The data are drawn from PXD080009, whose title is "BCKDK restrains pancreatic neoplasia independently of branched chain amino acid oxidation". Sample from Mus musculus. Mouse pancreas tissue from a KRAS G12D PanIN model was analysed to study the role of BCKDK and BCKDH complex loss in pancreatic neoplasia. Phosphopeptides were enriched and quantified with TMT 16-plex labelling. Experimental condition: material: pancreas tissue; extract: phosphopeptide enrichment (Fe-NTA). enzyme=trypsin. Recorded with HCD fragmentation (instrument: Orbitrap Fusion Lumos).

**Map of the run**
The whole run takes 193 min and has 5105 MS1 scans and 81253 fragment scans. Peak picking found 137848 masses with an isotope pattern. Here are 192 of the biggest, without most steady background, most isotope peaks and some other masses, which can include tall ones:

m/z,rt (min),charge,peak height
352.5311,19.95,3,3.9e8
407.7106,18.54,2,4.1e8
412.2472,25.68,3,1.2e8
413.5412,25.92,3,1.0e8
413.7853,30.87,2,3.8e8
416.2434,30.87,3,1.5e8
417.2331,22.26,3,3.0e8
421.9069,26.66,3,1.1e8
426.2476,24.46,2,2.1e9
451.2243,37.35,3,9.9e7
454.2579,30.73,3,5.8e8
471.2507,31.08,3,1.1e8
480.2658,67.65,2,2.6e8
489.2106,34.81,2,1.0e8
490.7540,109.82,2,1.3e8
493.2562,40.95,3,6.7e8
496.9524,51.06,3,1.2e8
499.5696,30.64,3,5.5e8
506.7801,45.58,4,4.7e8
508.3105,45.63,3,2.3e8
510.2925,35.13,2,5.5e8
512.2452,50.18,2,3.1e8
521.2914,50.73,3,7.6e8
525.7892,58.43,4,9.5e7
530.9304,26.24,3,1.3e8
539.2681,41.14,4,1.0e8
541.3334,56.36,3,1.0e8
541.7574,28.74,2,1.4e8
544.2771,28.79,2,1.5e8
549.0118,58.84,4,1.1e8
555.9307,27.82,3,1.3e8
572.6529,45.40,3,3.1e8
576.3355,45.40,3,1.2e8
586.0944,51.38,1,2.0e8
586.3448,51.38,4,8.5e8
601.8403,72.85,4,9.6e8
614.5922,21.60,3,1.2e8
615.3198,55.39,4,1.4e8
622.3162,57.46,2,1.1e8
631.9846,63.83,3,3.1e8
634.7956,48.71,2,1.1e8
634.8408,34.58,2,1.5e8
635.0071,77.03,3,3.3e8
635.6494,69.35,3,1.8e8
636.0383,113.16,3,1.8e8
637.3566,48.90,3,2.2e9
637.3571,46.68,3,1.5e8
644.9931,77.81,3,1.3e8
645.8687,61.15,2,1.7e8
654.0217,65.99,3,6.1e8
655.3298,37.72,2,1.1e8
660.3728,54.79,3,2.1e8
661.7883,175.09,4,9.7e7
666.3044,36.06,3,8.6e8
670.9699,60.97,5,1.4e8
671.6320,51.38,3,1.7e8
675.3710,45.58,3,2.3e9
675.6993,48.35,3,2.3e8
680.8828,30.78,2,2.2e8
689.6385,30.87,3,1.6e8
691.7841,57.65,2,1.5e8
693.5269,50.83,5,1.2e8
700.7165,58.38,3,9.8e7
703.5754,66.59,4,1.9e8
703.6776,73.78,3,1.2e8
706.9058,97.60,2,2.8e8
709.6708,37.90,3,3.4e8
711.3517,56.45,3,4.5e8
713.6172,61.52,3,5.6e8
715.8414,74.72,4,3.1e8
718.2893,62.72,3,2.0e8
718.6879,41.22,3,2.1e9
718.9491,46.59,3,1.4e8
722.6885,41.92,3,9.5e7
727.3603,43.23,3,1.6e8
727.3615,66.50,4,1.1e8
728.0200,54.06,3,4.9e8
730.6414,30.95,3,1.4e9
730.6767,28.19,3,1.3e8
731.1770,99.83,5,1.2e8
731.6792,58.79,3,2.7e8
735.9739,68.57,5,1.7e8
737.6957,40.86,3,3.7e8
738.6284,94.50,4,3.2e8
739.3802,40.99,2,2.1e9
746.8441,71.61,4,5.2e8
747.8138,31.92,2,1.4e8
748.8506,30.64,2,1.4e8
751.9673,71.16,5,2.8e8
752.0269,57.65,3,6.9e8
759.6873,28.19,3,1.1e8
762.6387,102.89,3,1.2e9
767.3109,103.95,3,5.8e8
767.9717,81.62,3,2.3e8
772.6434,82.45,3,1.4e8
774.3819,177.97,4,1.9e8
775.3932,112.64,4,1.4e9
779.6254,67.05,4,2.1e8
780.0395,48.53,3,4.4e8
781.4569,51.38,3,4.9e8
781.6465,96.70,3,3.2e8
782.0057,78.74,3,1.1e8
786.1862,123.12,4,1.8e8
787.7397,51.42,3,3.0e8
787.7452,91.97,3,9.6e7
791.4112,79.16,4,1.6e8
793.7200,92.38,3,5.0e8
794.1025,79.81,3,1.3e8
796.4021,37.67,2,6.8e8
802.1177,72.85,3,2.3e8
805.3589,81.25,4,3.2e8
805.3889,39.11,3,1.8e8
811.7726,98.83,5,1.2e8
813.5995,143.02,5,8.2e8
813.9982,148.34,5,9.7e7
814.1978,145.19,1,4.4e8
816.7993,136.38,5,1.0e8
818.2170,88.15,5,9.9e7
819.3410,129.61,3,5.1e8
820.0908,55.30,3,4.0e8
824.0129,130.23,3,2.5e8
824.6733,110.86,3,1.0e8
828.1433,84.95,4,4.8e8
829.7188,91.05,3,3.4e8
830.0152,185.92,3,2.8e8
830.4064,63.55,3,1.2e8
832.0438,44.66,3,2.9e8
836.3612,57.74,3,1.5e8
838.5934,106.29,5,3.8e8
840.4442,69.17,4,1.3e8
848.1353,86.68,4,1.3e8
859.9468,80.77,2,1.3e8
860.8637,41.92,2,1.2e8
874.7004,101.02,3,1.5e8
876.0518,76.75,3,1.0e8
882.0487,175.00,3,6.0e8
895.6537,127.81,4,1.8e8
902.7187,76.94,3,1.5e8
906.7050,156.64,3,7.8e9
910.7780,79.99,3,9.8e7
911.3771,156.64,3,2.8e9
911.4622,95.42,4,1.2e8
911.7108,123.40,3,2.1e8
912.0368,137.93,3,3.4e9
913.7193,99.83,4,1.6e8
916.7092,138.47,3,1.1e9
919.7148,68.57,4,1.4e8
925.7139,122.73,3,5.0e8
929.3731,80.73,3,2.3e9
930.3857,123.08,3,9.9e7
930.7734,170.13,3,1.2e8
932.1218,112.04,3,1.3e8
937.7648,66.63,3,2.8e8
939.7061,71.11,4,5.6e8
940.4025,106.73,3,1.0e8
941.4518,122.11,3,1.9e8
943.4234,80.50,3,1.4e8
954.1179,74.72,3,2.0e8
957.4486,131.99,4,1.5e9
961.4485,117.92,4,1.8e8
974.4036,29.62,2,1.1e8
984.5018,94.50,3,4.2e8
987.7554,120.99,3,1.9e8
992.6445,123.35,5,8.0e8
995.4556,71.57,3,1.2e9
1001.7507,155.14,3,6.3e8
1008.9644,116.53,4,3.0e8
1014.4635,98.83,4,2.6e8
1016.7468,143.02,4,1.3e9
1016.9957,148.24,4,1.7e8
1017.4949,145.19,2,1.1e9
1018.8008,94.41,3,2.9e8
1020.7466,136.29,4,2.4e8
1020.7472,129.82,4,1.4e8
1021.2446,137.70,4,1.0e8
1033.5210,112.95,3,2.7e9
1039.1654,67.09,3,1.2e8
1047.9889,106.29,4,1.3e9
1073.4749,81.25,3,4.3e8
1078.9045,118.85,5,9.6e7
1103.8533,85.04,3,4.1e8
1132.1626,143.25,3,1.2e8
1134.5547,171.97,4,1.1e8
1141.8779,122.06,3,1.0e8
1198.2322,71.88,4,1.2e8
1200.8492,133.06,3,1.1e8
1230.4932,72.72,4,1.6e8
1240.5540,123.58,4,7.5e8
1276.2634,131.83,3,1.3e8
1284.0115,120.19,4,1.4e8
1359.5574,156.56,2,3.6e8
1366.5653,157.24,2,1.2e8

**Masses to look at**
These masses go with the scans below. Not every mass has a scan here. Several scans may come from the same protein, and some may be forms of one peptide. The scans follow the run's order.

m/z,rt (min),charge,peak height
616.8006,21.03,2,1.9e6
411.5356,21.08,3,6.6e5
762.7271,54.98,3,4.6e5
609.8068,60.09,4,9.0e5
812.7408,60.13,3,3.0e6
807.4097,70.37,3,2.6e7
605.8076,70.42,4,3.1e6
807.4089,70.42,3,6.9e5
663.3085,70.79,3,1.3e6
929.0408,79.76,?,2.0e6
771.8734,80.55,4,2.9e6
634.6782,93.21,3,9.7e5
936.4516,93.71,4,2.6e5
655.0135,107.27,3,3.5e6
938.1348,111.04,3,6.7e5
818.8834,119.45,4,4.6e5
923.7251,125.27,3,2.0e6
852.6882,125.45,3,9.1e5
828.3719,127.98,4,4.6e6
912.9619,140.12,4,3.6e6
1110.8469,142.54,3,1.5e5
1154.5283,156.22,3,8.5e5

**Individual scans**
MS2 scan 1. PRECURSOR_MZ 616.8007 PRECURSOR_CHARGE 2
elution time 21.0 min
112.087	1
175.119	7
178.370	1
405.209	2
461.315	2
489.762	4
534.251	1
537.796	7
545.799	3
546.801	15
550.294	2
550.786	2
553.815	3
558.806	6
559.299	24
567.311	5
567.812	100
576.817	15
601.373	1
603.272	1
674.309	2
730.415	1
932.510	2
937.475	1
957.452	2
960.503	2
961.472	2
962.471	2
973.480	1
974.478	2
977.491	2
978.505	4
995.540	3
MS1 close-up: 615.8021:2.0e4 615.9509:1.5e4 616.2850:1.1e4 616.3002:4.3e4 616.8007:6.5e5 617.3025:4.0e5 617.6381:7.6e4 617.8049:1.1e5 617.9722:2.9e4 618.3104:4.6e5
Proposed peptides:
1) [TMTpro]-RAS[Phospho]ETER	secure
Fragment annotation: precursor-H3PO4(2+) (567.812), y1 (175.119), y6-H3PO4 (674.309), y3 (405.209), b6-H3PO4 (960.503), b1 (461.315), b3-H3PO4 (601.373), b4-H3PO4 (730.415), y5-H3PO4 (603.272), imm. R-NH3 (112.087), y4 (534.251)

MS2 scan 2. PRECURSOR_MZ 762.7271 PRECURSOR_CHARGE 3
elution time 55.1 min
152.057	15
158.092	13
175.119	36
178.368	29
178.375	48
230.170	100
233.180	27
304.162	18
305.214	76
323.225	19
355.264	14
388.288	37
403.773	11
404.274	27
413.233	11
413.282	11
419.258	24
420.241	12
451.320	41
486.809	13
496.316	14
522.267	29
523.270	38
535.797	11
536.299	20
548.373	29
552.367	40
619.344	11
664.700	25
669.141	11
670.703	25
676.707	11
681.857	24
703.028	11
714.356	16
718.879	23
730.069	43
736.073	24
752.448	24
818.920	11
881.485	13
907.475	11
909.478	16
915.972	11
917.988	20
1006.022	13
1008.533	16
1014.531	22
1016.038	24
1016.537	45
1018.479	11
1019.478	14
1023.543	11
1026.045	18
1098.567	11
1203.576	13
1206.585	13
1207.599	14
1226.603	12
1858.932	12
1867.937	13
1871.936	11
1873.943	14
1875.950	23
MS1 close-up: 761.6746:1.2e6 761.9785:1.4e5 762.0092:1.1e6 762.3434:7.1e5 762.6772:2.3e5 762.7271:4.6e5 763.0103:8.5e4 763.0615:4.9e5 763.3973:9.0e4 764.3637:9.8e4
Proposed peptides:
1) [TMTpro]-NEK[TMTpro]ES[Phospho]EEAETK[TMTpro]	secure
Fragment annotation: tag ion (305.214), precursor-H3PO4(3+) (730.069), y1 (451.320), y2 (552.367), b1 (419.258), y4 (752.448), b7-H3PO4(2+) (718.879), y5 (881.485), b9-H3PO4(2+) (818.920)

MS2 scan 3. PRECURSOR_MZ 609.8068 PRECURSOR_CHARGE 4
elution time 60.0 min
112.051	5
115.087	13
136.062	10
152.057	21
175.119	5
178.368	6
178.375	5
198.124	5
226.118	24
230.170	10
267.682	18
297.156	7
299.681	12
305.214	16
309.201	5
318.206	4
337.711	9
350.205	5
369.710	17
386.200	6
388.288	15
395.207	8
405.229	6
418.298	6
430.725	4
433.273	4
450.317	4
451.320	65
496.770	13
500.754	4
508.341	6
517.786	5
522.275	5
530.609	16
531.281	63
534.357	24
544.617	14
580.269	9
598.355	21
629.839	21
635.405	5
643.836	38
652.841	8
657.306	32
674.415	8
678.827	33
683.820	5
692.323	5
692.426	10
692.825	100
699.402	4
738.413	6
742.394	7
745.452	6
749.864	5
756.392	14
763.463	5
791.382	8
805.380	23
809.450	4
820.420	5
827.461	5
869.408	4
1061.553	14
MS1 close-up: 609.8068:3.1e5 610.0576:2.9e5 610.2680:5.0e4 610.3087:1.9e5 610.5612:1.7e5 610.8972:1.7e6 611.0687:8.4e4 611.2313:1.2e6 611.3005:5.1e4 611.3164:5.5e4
Proposed peptides:
1) [TMTpro]-LSSERDS[Phospho]PGAPQAGTM[Oxidation]K[TMTpro]	probable
Fragment annotation: b10(2+) (692.825), y1 (451.320), b7-H3PO4(2+) (531.281), b10-H3PO4(2+) (643.836), b9(2+) (657.306), y2-CH4SO (534.357), PQ internal (226.118), b12(2+) (805.380), y2 (598.355), y2-CH4SO(2+) (267.682), y4-H2O(2+) (369.710), tag ion (305.214), b12-H3PO4(2+) (756.392), b7-H3PO4 (1061.553), b6(2+) (496.770), y2(2+) (299.681), y4-CH4SO (692.426), b7(2+) (580.269), APQ internal (297.156), y4-H2O (738.413), y5-H2O(2+) (405.229), b1 (418.298), PQ-CO internal (198.124), y3-CH4SO (635.405), y5 (827.461), b14-H3PO4(2+) (820.420), y3(2+) (350.205), y5-CH4SO (763.463), b10-H2O(2+) (683.820), y7-H2O(2+) (517.786), y3 (699.402), b14(2+) (869.408), y3-CH4SO(2+) (318.206), y5-H2O (809.450)

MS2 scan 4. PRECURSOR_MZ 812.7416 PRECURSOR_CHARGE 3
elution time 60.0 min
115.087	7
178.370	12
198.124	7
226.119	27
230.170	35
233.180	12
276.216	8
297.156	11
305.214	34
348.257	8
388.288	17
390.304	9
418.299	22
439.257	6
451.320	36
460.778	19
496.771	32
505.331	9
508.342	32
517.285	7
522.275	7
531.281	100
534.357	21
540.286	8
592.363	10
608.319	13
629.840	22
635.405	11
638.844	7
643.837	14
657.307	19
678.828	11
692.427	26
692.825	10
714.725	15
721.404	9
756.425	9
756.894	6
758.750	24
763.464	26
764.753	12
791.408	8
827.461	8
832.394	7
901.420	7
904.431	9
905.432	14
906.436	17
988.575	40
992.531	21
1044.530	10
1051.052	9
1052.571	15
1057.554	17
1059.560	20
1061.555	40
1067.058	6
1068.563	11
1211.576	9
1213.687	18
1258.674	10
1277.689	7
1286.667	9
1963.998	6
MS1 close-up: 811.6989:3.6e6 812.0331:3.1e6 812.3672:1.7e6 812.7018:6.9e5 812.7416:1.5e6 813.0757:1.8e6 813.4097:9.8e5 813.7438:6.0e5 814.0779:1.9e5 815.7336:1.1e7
The same neutral mass as scan 3, at another charge and at about the same time. Shared peaks include that scan's b1, b6(2+), b9(2+), b10(2+), y1 and y5.
Proposed peptides:
1) [TMTpro]-LSSERDS[Phospho]PGAPQAGTM[Oxidation]K[TMTpro]	secure
Fragment annotation: b7-H3PO4(2+) (531.281), y7-CH4SO (988.575), b7-H3PO4 (1061.555), y1 (451.320), tag ion (305.214), b6(2+) (496.771), PGA internal (226.119), y4-CH4SO (692.427), y5-CH4SO (763.464), b1 (418.299), b6 (992.531), y2-CH4SO (534.357), b9(2+) (657.307), y10-CH4SO (1213.687), y7 (1052.571), b10-H3PO4(2+) (643.837), b9-H3PO4(2+) (608.319), y3-CH4SO (635.405), APQ internal (297.156), b3 (592.363), b10(2+) (692.825), b4 (721.404), b10-H3PO4 (1286.667), b2 (505.331), y4 (756.425), a1 (390.304), y5 (827.461), precursor-CH4SO(3+) (791.408), b13-NH3(2+) (832.394), y10 (1277.689), b5(2+) (439.257)

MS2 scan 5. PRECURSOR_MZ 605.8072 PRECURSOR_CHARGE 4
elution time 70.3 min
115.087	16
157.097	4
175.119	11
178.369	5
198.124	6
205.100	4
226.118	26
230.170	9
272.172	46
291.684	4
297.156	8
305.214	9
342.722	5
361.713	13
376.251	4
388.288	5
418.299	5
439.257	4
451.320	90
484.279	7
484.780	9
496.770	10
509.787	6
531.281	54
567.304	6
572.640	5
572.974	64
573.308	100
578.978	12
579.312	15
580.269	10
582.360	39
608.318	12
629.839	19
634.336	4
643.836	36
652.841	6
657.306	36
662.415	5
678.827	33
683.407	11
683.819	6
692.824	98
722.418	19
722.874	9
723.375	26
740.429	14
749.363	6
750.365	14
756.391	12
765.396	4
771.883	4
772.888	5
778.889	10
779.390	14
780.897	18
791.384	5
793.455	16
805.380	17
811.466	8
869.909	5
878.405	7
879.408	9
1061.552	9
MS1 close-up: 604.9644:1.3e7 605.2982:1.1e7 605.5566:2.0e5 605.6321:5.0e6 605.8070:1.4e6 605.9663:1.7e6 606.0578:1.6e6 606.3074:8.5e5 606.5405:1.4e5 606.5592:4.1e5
Against scan 3, the neutral mass is about 16.00 Da lighter. Shared peaks include that scan's b1, b6(2+), b7(2+), b9(2+), b10(2+), b12(2+) and y1. Moved by the same mass, divided by the ion's charge: that scan's y2 to 582.360, y2(2+) to 291.684, y3 to 683.407, y5 to 811.466.
Proposed peptides:
1) [TMTpro]-LSSERDS[Phospho]PGAPQAGTMK[TMTpro]	secure
Fragment annotation: b10(2+) (692.824), y1 (451.320), b7-H3PO4(2+) (531.281), y2 (582.360), b9(2+) (657.306), b10-H3PO4(2+) (643.836), y12-H3PO4(2+) (723.375), PQ internal (226.118), y4-H2O (722.418), b12(2+) (805.380), y5-H2O (793.455), y4 (740.429), y4-H2O(2+) (361.713), b9-H3PO4(2+) (608.318), b12-H3PO4(2+) (756.391), y3 (683.407), b6(2+) (496.770), b7(2+) (580.269), b7-H3PO4 (1061.552), tag ion (305.214), y5 (811.466), APQ internal (297.156), PQ-CO internal (198.124), b10-H2O(2+) (683.819), y7-H2O(2+) (509.787), b1 (418.299), y2(2+) (291.684), b5(2+) (439.257)

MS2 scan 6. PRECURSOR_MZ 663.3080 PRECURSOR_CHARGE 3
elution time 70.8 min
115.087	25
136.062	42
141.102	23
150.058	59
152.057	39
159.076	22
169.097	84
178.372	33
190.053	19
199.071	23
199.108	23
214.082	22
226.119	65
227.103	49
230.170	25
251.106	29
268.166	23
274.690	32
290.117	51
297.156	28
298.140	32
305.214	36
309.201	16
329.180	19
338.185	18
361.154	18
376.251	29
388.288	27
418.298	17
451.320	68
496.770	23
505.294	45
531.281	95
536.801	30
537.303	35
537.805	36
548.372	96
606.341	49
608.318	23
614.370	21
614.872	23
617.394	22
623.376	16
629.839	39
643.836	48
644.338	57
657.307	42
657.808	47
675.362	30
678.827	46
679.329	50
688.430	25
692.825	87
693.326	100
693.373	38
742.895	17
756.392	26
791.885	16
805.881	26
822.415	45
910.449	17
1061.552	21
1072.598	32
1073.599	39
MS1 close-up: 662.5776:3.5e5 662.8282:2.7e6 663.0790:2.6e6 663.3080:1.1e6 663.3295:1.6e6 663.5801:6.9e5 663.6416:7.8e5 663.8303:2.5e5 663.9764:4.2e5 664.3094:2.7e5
Against scan 5, the neutral mass is about 432.30 Da lighter. Shared peaks include that scan's b1, b6(2+), b9(2+) and b10(2+). Moved by the same mass: that scan's y2 to 150.058 (y1 here), y3 to 251.106 (y2 here).
Proposed peptides:
1) [TMTpro]-LSSERDS[Phospho]PGAPQAGTM	probable
Fragment annotation: b10(2+) iso1 (693.326), b7-H3PO4(2+) (531.281), b10(2+) (692.825), PGA internal (226.119), y1 (150.058), b10-H3PO4(2+) iso1 (644.338), y3-H2O (290.117), b10-H3PO4(2+) (643.836), b9(2+) iso1 (657.808), b9(2+) (657.307), tag ion (305.214), y2 (251.106), APQ internal (297.156), b12-H3PO4(2+) (756.392), b9-H3PO4(2+) (608.318), b6(2+) (496.770), b7-H3PO4 (1061.552), y4-H2O (361.154), b1 (418.298)

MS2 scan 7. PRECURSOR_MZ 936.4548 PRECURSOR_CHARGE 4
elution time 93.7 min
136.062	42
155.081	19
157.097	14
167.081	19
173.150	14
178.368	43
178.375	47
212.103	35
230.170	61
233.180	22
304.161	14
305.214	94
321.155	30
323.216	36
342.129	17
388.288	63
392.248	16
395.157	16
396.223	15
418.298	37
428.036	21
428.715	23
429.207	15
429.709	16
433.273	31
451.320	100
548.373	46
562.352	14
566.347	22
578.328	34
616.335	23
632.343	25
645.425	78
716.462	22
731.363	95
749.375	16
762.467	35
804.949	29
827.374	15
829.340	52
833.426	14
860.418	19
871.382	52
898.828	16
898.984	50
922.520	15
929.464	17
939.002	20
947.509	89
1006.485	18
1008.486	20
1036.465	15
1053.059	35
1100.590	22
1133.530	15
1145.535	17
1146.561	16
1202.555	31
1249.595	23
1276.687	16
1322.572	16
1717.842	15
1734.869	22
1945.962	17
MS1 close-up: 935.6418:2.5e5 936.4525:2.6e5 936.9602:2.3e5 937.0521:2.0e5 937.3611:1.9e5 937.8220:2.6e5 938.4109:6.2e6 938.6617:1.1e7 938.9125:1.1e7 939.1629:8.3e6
Proposed peptides:
1) [TMTpro]-QNS[Phospho]DPTSEGPGPSPNPPSWVRPDNEAPPK[TMTpro]	favoured
2) [TMTpro]-QNSDPTS[Phospho]EGPGPSPNPPSWVRPDNEAPPK[TMTpro]	outside chance
3) [TMTpro]-QNSDPT[Phospho]SEGPGPSPNPPSWVRPDNEAPPK[TMTpro]	outside chance
Fragment annotation for the leading candidate: y1 (451.320), b4-H3PO4 (731.363), tag ion (305.214), y14(2+) (947.509), y3 (645.425), b4 (829.340), y13(2+) (898.984), y2 (548.373), y3(2+) (323.216), y16(2+) (1053.059), GPG internal (212.103), b9-H3PO4 (1202.555), b1 (433.273), b3-H3PO4 (616.335), y4 (716.462), y14-NH3(2+) (939.002), b6-H3PO4 (929.464), b8-H3PO4 (1145.535)

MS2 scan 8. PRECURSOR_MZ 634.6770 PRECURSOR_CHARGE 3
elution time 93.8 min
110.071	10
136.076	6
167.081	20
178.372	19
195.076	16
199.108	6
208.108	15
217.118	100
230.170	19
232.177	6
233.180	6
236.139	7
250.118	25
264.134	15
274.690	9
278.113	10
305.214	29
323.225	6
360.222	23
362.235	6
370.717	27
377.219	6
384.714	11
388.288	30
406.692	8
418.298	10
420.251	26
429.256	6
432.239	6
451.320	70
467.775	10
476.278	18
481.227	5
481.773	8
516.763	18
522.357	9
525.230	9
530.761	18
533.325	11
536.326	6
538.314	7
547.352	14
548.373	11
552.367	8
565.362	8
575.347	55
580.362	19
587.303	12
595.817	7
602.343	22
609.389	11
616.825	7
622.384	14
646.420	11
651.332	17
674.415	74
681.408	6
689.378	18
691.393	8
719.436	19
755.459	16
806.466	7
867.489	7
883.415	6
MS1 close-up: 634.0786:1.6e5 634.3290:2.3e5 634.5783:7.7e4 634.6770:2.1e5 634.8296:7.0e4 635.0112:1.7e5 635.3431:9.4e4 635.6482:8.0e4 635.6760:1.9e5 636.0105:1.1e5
Proposed peptides:
1) [TMTpro]-LDSS[Phospho]PVLSPGNK[TMTpro]	uncertain
2) [TMTpro]-LDS[Phospho]SPVLSPGNK[TMTpro]	uncertain
Fragment annotation for the leading candidate: y1 (451.320), tag ion (305.214), y4(2+) (360.222), b3-H2O (602.343), y4 (719.436), b4-H3PO4 (689.378), y2-H2O (547.352), y3 (622.384), b2 (533.325), b1 (418.298), y2 (565.362), y5 (806.466)

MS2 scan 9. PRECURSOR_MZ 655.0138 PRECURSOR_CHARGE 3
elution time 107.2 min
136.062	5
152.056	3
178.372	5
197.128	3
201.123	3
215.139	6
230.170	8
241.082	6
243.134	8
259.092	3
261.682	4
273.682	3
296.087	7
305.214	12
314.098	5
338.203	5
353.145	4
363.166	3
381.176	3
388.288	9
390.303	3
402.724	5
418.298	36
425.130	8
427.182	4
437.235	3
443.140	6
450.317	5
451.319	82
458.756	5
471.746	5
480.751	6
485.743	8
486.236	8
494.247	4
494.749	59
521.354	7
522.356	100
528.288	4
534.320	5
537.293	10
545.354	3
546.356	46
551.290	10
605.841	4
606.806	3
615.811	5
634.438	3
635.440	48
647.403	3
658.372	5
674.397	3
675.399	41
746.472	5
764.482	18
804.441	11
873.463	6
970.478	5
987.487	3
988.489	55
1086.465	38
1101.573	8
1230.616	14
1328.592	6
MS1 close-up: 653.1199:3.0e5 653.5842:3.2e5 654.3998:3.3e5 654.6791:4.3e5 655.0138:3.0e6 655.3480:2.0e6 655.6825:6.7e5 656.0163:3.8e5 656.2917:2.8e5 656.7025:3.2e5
Proposed peptides:
1) [TMTpro]-LQEES[Phospho]DLELAK[TMTpro]	secure
Fragment annotation: y2 (522.356), y1 (451.319), b6-H3PO4 (988.489), y3 (635.440), b2 (546.356), b3 (675.399), b6 (1086.465), b1 (418.298), y4 (764.482), b8-H3PO4 (1230.616), tag ion (305.214), b4 (804.441), LE internal (243.134), b7-H3PO4 (1101.573), LE-CO internal (215.139), b5-H3PO4 (873.463), b8 (1328.592), EE-H2O internal (241.082), y4-H2O (746.472), b3-NH3 (658.372), y2(2+) (261.682), EE internal (259.092), a3 (647.403), a1 (390.303)

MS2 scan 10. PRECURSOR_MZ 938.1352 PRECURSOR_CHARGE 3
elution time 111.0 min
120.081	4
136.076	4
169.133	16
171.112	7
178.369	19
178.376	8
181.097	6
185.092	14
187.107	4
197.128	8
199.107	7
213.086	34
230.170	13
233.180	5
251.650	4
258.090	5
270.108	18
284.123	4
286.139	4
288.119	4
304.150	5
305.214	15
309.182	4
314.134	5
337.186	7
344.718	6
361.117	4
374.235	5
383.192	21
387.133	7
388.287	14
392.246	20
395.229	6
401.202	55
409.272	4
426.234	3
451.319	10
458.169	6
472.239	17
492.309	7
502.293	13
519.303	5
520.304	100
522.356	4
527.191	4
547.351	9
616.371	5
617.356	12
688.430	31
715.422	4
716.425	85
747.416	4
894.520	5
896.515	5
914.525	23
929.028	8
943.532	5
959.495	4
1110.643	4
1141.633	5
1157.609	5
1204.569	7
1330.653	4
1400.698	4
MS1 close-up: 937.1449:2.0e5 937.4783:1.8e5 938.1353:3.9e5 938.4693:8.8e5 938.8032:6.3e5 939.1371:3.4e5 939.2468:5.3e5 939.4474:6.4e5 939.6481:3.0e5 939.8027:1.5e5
Proposed peptides:
1) [TMTpro]-SQPVPTPVMNK[TMTpro]S[Phospho]PC[Carbamidomethyl]EAPDGL	secure
Fragment annotation: b2 (520.304), b4 (716.425), y4 (401.202), PD internal (213.086), a4 (688.430), b6 (914.525), y4-H2O (383.192), b1 (392.246), PDG internal (270.108), y5 (472.239), PV-CO internal (169.133), tag ion (305.214), PD-CO internal (185.092), b2-H2O (502.293), b3 (617.356), NK[TMTpro] internal (547.351), PV internal (197.128), b12-H3PO4(2+) (929.028), PT internal (199.107), a2 (492.309), PC[Carbamidomethyl]E internal (387.133), y2-H2O (171.112), PC[Carbamidomethyl]EA internal (458.169), PT-H2O internal (181.097), PVPT internal (395.229), b11(2+) (894.520), b16-H3PO4(2+) (1157.609), PC[Carbamidomethyl] internal (258.090), b6-H2O (896.515), y3 (304.150), b8 (1110.643), APD internal (284.123), y3-H2O (286.139), C[Carbamidomethyl]EA internal (361.117)

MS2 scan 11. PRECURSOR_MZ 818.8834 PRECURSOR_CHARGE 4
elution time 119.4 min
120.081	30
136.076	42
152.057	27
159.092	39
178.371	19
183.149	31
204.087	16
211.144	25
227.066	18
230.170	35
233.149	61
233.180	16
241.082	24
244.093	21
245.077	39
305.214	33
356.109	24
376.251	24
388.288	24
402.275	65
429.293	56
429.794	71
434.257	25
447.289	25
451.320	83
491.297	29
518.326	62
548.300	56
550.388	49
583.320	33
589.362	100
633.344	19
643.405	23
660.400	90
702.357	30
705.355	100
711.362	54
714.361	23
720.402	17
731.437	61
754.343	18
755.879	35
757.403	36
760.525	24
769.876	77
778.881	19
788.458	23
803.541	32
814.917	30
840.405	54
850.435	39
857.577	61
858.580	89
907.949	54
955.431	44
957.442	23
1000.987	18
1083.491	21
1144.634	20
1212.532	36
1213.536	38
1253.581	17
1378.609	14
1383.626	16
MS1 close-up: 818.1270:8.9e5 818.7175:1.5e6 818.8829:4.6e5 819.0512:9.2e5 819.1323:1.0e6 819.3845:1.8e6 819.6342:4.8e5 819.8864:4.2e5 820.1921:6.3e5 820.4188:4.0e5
Proposed peptides:
1) [TMTpro]-AAAAAAGDS[Phospho]DSWDADTFSMEDPVRK[TMTpro]	favoured
2) [TMTpro]-AAAAAAGDSDS[Phospho]WDADTFSMEDPVRK[TMTpro]	outside chance
Fragment annotation for the leading candidate: b4 (589.362), b5 (660.400), y1 (451.320), y4(2+) (402.275), b3 (518.326), b6 (731.437), y13(2+) (907.949), imm. W (159.092), y12(2+) (850.435), y10(2+) (757.403), tag ion (305.214), y4 (803.541), y11(2+) (814.917), imm. F (120.081), b2 (447.289), b1 (376.251), b7 (788.458), AGD internal (244.093), y8(2+) (633.344), y14(2+) (1000.987)

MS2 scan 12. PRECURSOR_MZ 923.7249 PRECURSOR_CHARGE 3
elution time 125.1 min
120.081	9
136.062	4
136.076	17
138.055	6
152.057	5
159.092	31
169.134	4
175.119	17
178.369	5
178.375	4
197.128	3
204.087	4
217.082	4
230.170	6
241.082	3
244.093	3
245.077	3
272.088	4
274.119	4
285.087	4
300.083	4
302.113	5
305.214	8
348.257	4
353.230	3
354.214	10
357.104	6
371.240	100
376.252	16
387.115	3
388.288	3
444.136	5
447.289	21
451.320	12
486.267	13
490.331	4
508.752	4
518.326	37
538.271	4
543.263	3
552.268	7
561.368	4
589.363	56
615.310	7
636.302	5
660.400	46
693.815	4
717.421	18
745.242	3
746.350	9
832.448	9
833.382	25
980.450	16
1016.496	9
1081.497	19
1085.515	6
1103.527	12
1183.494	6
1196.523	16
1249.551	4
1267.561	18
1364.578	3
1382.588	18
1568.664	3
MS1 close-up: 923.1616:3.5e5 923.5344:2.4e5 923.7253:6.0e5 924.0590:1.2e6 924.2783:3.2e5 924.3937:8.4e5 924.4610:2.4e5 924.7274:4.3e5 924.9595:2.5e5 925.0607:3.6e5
Proposed peptides:
1) [TMTpro]-AAAAAGDS[Phospho]DSWDADTFSMEDPVR	secure
Fragment annotation: y3 (371.240), b4 (589.363), b5 (660.400), b3 (518.326), imm. W (159.092), y7 (833.382), b2 (447.289), y9 (1081.497), y11 (1267.561), y12 (1382.588), b6 (717.421), y1 (175.119), y10 (1196.523), b1 (376.252), y8 (980.450), y4 (486.267), b10-H3PO4 (1103.527), y3-NH3 (354.214), b9-H3PO4 (1016.496), y6 (746.350), b7 (832.448), imm. F (120.081), tag ion (305.214), y5 (615.310), b10-H2O (1183.494), WD internal (302.113), DT internal (217.082), SW internal (274.119), a4 (561.368), a1 (348.257), y11-H2O (1249.551), a3 (490.331), PV-CO internal (169.134), y13 (1568.664), y12-H2O (1364.578), y3-H2O (353.230), ED internal (245.077), AGD internal (244.093), PV internal (197.128)

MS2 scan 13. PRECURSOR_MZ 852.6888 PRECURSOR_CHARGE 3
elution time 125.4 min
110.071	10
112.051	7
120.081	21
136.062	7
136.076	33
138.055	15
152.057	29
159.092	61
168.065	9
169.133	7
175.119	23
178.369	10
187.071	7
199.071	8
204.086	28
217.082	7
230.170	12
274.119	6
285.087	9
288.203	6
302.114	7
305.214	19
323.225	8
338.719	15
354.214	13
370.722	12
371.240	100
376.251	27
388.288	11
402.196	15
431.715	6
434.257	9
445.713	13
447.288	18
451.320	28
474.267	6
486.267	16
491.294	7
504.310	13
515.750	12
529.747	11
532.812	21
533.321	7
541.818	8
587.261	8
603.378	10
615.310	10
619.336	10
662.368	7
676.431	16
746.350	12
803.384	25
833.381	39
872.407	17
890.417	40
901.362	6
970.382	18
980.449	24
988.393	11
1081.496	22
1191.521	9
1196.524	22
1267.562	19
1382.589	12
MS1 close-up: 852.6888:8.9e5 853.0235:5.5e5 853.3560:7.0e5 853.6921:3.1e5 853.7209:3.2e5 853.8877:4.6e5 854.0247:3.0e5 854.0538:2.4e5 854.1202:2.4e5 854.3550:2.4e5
Against scan 12, this peptide measures about 213.11 Da lighter. Shared peaks include scan 12's y5, y6, y7, y8, y9, y10, y11 and y12. Moved by the same mass: that scan's b6 to 504.310 (b3 here), b7 to 619.336 (b4 here).
Proposed peptides:
1) [TMTpro]-AAGDS[Phospho]DSWDADTFSMEDPVR	secure
Fragment annotation: y3 (371.240), imm. W (159.092), b7-H3PO4 (890.417), y7 (833.381), b1 (376.251), b6-H3PO4 (803.384), y8 (980.449), y1 (175.119), y10 (1196.524), y9 (1081.496), imm. F (120.081), tag ion (305.214), y11 (1267.562), b2 (447.288), b7-H2O (970.382), y4 (486.267), y3-NH3 (354.214), b3 (504.310), y6 (746.350), y12 (1382.589), b7 (988.393), y5 (615.310), b4 (619.336), b9-H3PO4 (1191.521), DT-H2O internal (199.071), WD internal (302.114), DA internal (187.071), DT internal (217.082), b6 (901.362), SW internal (274.119)

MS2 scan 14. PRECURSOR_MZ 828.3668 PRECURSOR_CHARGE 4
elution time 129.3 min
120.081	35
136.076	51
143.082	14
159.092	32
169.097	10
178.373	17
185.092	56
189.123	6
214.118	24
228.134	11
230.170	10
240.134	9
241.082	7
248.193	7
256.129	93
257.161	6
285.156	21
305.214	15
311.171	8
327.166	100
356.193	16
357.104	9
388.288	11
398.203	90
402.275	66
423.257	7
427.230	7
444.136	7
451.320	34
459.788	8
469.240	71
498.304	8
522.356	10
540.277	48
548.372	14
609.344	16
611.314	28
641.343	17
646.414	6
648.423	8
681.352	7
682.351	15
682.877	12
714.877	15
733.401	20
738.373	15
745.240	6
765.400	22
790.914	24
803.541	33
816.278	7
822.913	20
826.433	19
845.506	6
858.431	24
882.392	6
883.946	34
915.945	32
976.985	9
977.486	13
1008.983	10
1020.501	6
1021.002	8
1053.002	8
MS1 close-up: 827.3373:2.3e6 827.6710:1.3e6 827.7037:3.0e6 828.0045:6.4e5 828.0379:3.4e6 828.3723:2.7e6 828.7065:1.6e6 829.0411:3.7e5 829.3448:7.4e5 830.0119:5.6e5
Proposed peptides:
1) [Acetyl]-AAAAAAAAAAGDS[Phospho]DSWDADTFSM[Oxidation]EDPVRK[TMTpro]	uncertain
2) [Acetyl]-AAAAAAAAAAGDSDS[Phospho]WDADTFSM[Oxidation]EDPVRK[TMTpro]	uncertain
Fragment annotation for the leading candidate: b4 (327.166), b3 (256.129), b5 (398.203), b6 (469.240), y4(2+) (402.275), b2 (185.092), b7 (540.277), imm. F (120.081), y1 (451.320), y13-CH4SO(2+) (883.946), y4 (803.541), y13(2+) (915.945), imm. W (159.092), b8 (611.314), AAA internal (214.118), y11-CH4SO(2+) (790.914), y12(2+) (858.431), y10(2+) (765.400), AAAA internal (285.156), y11(2+) (822.913), y10-CH4SO(2+) (733.401), y12-CH4SO(2+) (826.433), y8(2+) (641.343), y8-CH4SO(2+) (609.344), b9 (682.351), y9(2+) (714.877), tag ion (305.214), AA internal (143.082), y14-CH4SO(2+) iso1 (977.486), y9-CH4SO(2+) (682.877), a3 (228.134), y14(2+) (1008.983), y14-CH4SO(2+) (976.985), y5(2+) (459.788)

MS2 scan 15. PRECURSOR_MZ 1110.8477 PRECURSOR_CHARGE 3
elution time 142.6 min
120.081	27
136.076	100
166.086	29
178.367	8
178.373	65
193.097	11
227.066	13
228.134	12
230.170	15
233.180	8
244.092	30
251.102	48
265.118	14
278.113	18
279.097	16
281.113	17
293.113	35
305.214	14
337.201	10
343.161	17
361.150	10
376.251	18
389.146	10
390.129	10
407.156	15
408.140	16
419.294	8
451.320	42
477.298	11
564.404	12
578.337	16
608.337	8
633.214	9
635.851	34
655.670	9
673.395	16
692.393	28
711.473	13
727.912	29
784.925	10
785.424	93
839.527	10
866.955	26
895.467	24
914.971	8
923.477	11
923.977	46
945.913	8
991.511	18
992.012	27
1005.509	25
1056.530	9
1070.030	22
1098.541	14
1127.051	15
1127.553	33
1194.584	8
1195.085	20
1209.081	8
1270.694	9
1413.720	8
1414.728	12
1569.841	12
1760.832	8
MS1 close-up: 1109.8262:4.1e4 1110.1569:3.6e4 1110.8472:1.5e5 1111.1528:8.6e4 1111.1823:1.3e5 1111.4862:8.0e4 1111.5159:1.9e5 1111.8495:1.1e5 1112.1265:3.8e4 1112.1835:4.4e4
Proposed peptides:
1) [TMTpro]-ATMK[TMTpro]DDLADYGGYEGGYVQDYEDF	secure
Fragment annotation: imm. Y (136.076), b9(2+) (785.424), DY-CO internal (251.102), b12(2+) (923.977), YE internal (293.113), b6(2+) (635.851), b16(2+) iso1 (1127.553), QD internal (244.092), b8(2+) (727.912), y1 (166.086), b7(2+) (692.393), imm. F (120.081), b10(2+) (866.955), b13(2+) (1005.509), b11(2+) (895.467), b14(2+) (1070.030), YGG internal (278.113), b1 (376.251), VQD internal (343.161), y2 (281.113), DYE internal (408.140), DY internal (279.097), b5(2+) (578.337), b16(2+) (1127.051), QDY internal (407.156), b15(2+) (1098.541), tag ion (305.214), YE-CO internal (265.118), VQ internal (228.134), b9 (1569.841), b2 (477.298), DYE-H2O internal (390.129), b6 (1270.694), b3 (608.337), b12-H2O(2+) (914.971)

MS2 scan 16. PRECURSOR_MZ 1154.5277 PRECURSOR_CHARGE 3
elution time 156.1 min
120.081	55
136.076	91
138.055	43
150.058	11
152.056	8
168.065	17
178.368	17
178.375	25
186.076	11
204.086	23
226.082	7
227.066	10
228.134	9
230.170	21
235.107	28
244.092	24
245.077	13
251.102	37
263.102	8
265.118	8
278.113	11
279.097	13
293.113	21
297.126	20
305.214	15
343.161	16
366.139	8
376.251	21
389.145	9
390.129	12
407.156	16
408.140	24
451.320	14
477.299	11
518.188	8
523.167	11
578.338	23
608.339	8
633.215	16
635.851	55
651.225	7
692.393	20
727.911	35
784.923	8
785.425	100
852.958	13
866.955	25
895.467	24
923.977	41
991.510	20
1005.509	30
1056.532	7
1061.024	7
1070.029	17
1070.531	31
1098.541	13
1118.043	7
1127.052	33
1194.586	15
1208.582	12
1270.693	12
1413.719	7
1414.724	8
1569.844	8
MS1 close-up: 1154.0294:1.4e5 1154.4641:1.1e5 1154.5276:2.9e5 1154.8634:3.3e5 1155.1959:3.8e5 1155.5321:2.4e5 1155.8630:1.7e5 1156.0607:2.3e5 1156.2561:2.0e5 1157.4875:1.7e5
Compared with scan 15, the neutral mass is about 131.04 Da heavier. Recurring here: that scan's b9(2+), b10(2+), b11(2+), b12(2+), b13(2+), b14(2+), b15(2+) and b16(2+). Shifted by that mass: that scan's y1 to 297.126 (y2 here).
Proposed peptides:
1) [TMTpro]-ATMK[TMTpro]DDLADYGGYEGGYVQDYEDFM	secure
Fragment annotation: b9(2+) (785.425), imm. Y (136.076), imm. F (120.081), b6(2+) (635.851), b12(2+) (923.977), DY-CO internal (251.102), b8(2+) (727.911), b16(2+) (1127.052), b14(2+) iso1 (1070.531), b13(2+) (1005.509), DF-CO internal (235.107), b10(2+) (866.955), b11(2+) (895.467), DYE internal (408.140), QD internal (244.092), b5(2+) (578.338), b1 (376.251), YE internal (293.113), b7(2+) (692.393), y2 (297.126), b14(2+) (1070.029), QDY internal (407.156), VQD internal (343.161), tag ion (305.214), DY internal (279.097), b15(2+) (1098.541), ED internal (245.077), DYE-H2O internal (390.129), b6 (1270.693), b17(2+) (1208.582), y1 (150.058), YGG internal (278.113), b2 (477.299), DYED internal (523.167), ED-H2O internal (227.066), VQ internal (228.134), YE-CO internal (265.118), DF internal (263.102), b3 (608.339), b9 (1569.844), b14-H2O(2+) (1061.024), b16-H2O(2+) (1118.043)

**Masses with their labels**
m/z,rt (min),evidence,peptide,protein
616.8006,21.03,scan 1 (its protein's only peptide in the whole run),[TMTpro]-RAS[Phospho]ETER,Mcoln1 (rests on one peptide)
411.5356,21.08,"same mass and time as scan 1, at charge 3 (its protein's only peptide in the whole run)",[TMTpro]-RAS[Phospho]ETER,Mcoln1 (rests on one peptide)
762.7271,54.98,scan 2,[TMTpro]-NEK[TMTpro]ES[Phospho]EEAETK[TMTpro],Erich5
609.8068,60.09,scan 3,[TMTpro]-LSSERDS[Phospho]PGAPQAGTM[Oxidation]K[TMTpro],Erich5
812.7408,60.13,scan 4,[TMTpro]-LSSERDS[Phospho]PGAPQAGTM[Oxidation]K[TMTpro],Erich5
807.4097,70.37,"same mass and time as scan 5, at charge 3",[TMTpro]-LSSERDS[Phospho]PGAPQAGTMK[TMTpro],Erich5
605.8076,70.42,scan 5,[TMTpro]-LSSERDS[Phospho]PGAPQAGTMK[TMTpro],Erich5
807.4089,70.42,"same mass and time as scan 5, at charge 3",[TMTpro]-LSSERDS[Phospho]PGAPQAGTMK[TMTpro],Erich5
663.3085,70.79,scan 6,[TMTpro]-LSSERDS[Phospho]PGAPQAGTM,Erich5
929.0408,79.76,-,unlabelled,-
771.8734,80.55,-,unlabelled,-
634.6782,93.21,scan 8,[TMTpro]-LDSS[Phospho]PVLSPGNK[TMTpro] (site uncertain),Mink1
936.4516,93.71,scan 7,[TMTpro]-QNS[Phospho]DPTSEGPGPSPNPPSWVRPDNEAPPK[TMTpro] (site uncertain),Mink1
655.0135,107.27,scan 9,[TMTpro]-LQEES[Phospho]DLELAK[TMTpro],Eif3j1 (or a close relative)
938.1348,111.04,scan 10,[TMTpro]-SQPVPTPVMNK[TMTpro]S[Phospho]PC[Carbamidomethyl]EAPDGL,Erich5
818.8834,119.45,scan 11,[TMTpro]-AAAAAAGDS[Phospho]DSWDADTFSMEDPVRK[TMTpro] (site uncertain),Eif3j1 (or a close relative)
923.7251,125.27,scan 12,[TMTpro]-AAAAAGDS[Phospho]DSWDADTFSMEDPVR,Eif3j1 (or a close relative)
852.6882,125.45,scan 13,[TMTpro]-AAGDS[Phospho]DSWDADTFSMEDPVR,Eif3j1 (or a close relative)
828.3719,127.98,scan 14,[Acetyl]-AAAAAAAAAAGDS[Phospho]DSWDADTFSM[Oxidation]EDPVRK[TMTpro] (site uncertain),Eif3j1 (or a close relative)
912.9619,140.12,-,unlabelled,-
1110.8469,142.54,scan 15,[TMTpro]-ATMK[TMTpro]DDLADYGGYEGGYVQDYEDF,Eif3j1 (or a close relative)
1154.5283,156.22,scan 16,[TMTpro]-ATMK[TMTpro]DDLADYGGYEGGYVQDYEDFM,Eif3j1 (or a close relative)

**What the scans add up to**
- Scans 2, 3, 4, 5, 6 and 10: 4 peptides of Glutamate-rich protein 5 (Erich5, Q8K0S2). These scans cover residues 155-171, 258-277 and 332-342 of its 362 residues.
- Scans 7 and 8: 2 peptides of Misshapen-like kinase 1 (Mink1, Q9JM52). These scans cover residues 642-670 and 743-754 of its 1308 residues.
- Scans 9, 11, 12, 13, 14, 15 and 16: 7 peptides of Eukaryotic translation initiation factor 3 subunit J-A (Eif3j1, Q3UGC7). These scans cover residues 2-30, 126-136 and 237-261 of its 261 residues. Each could also come from a close relative.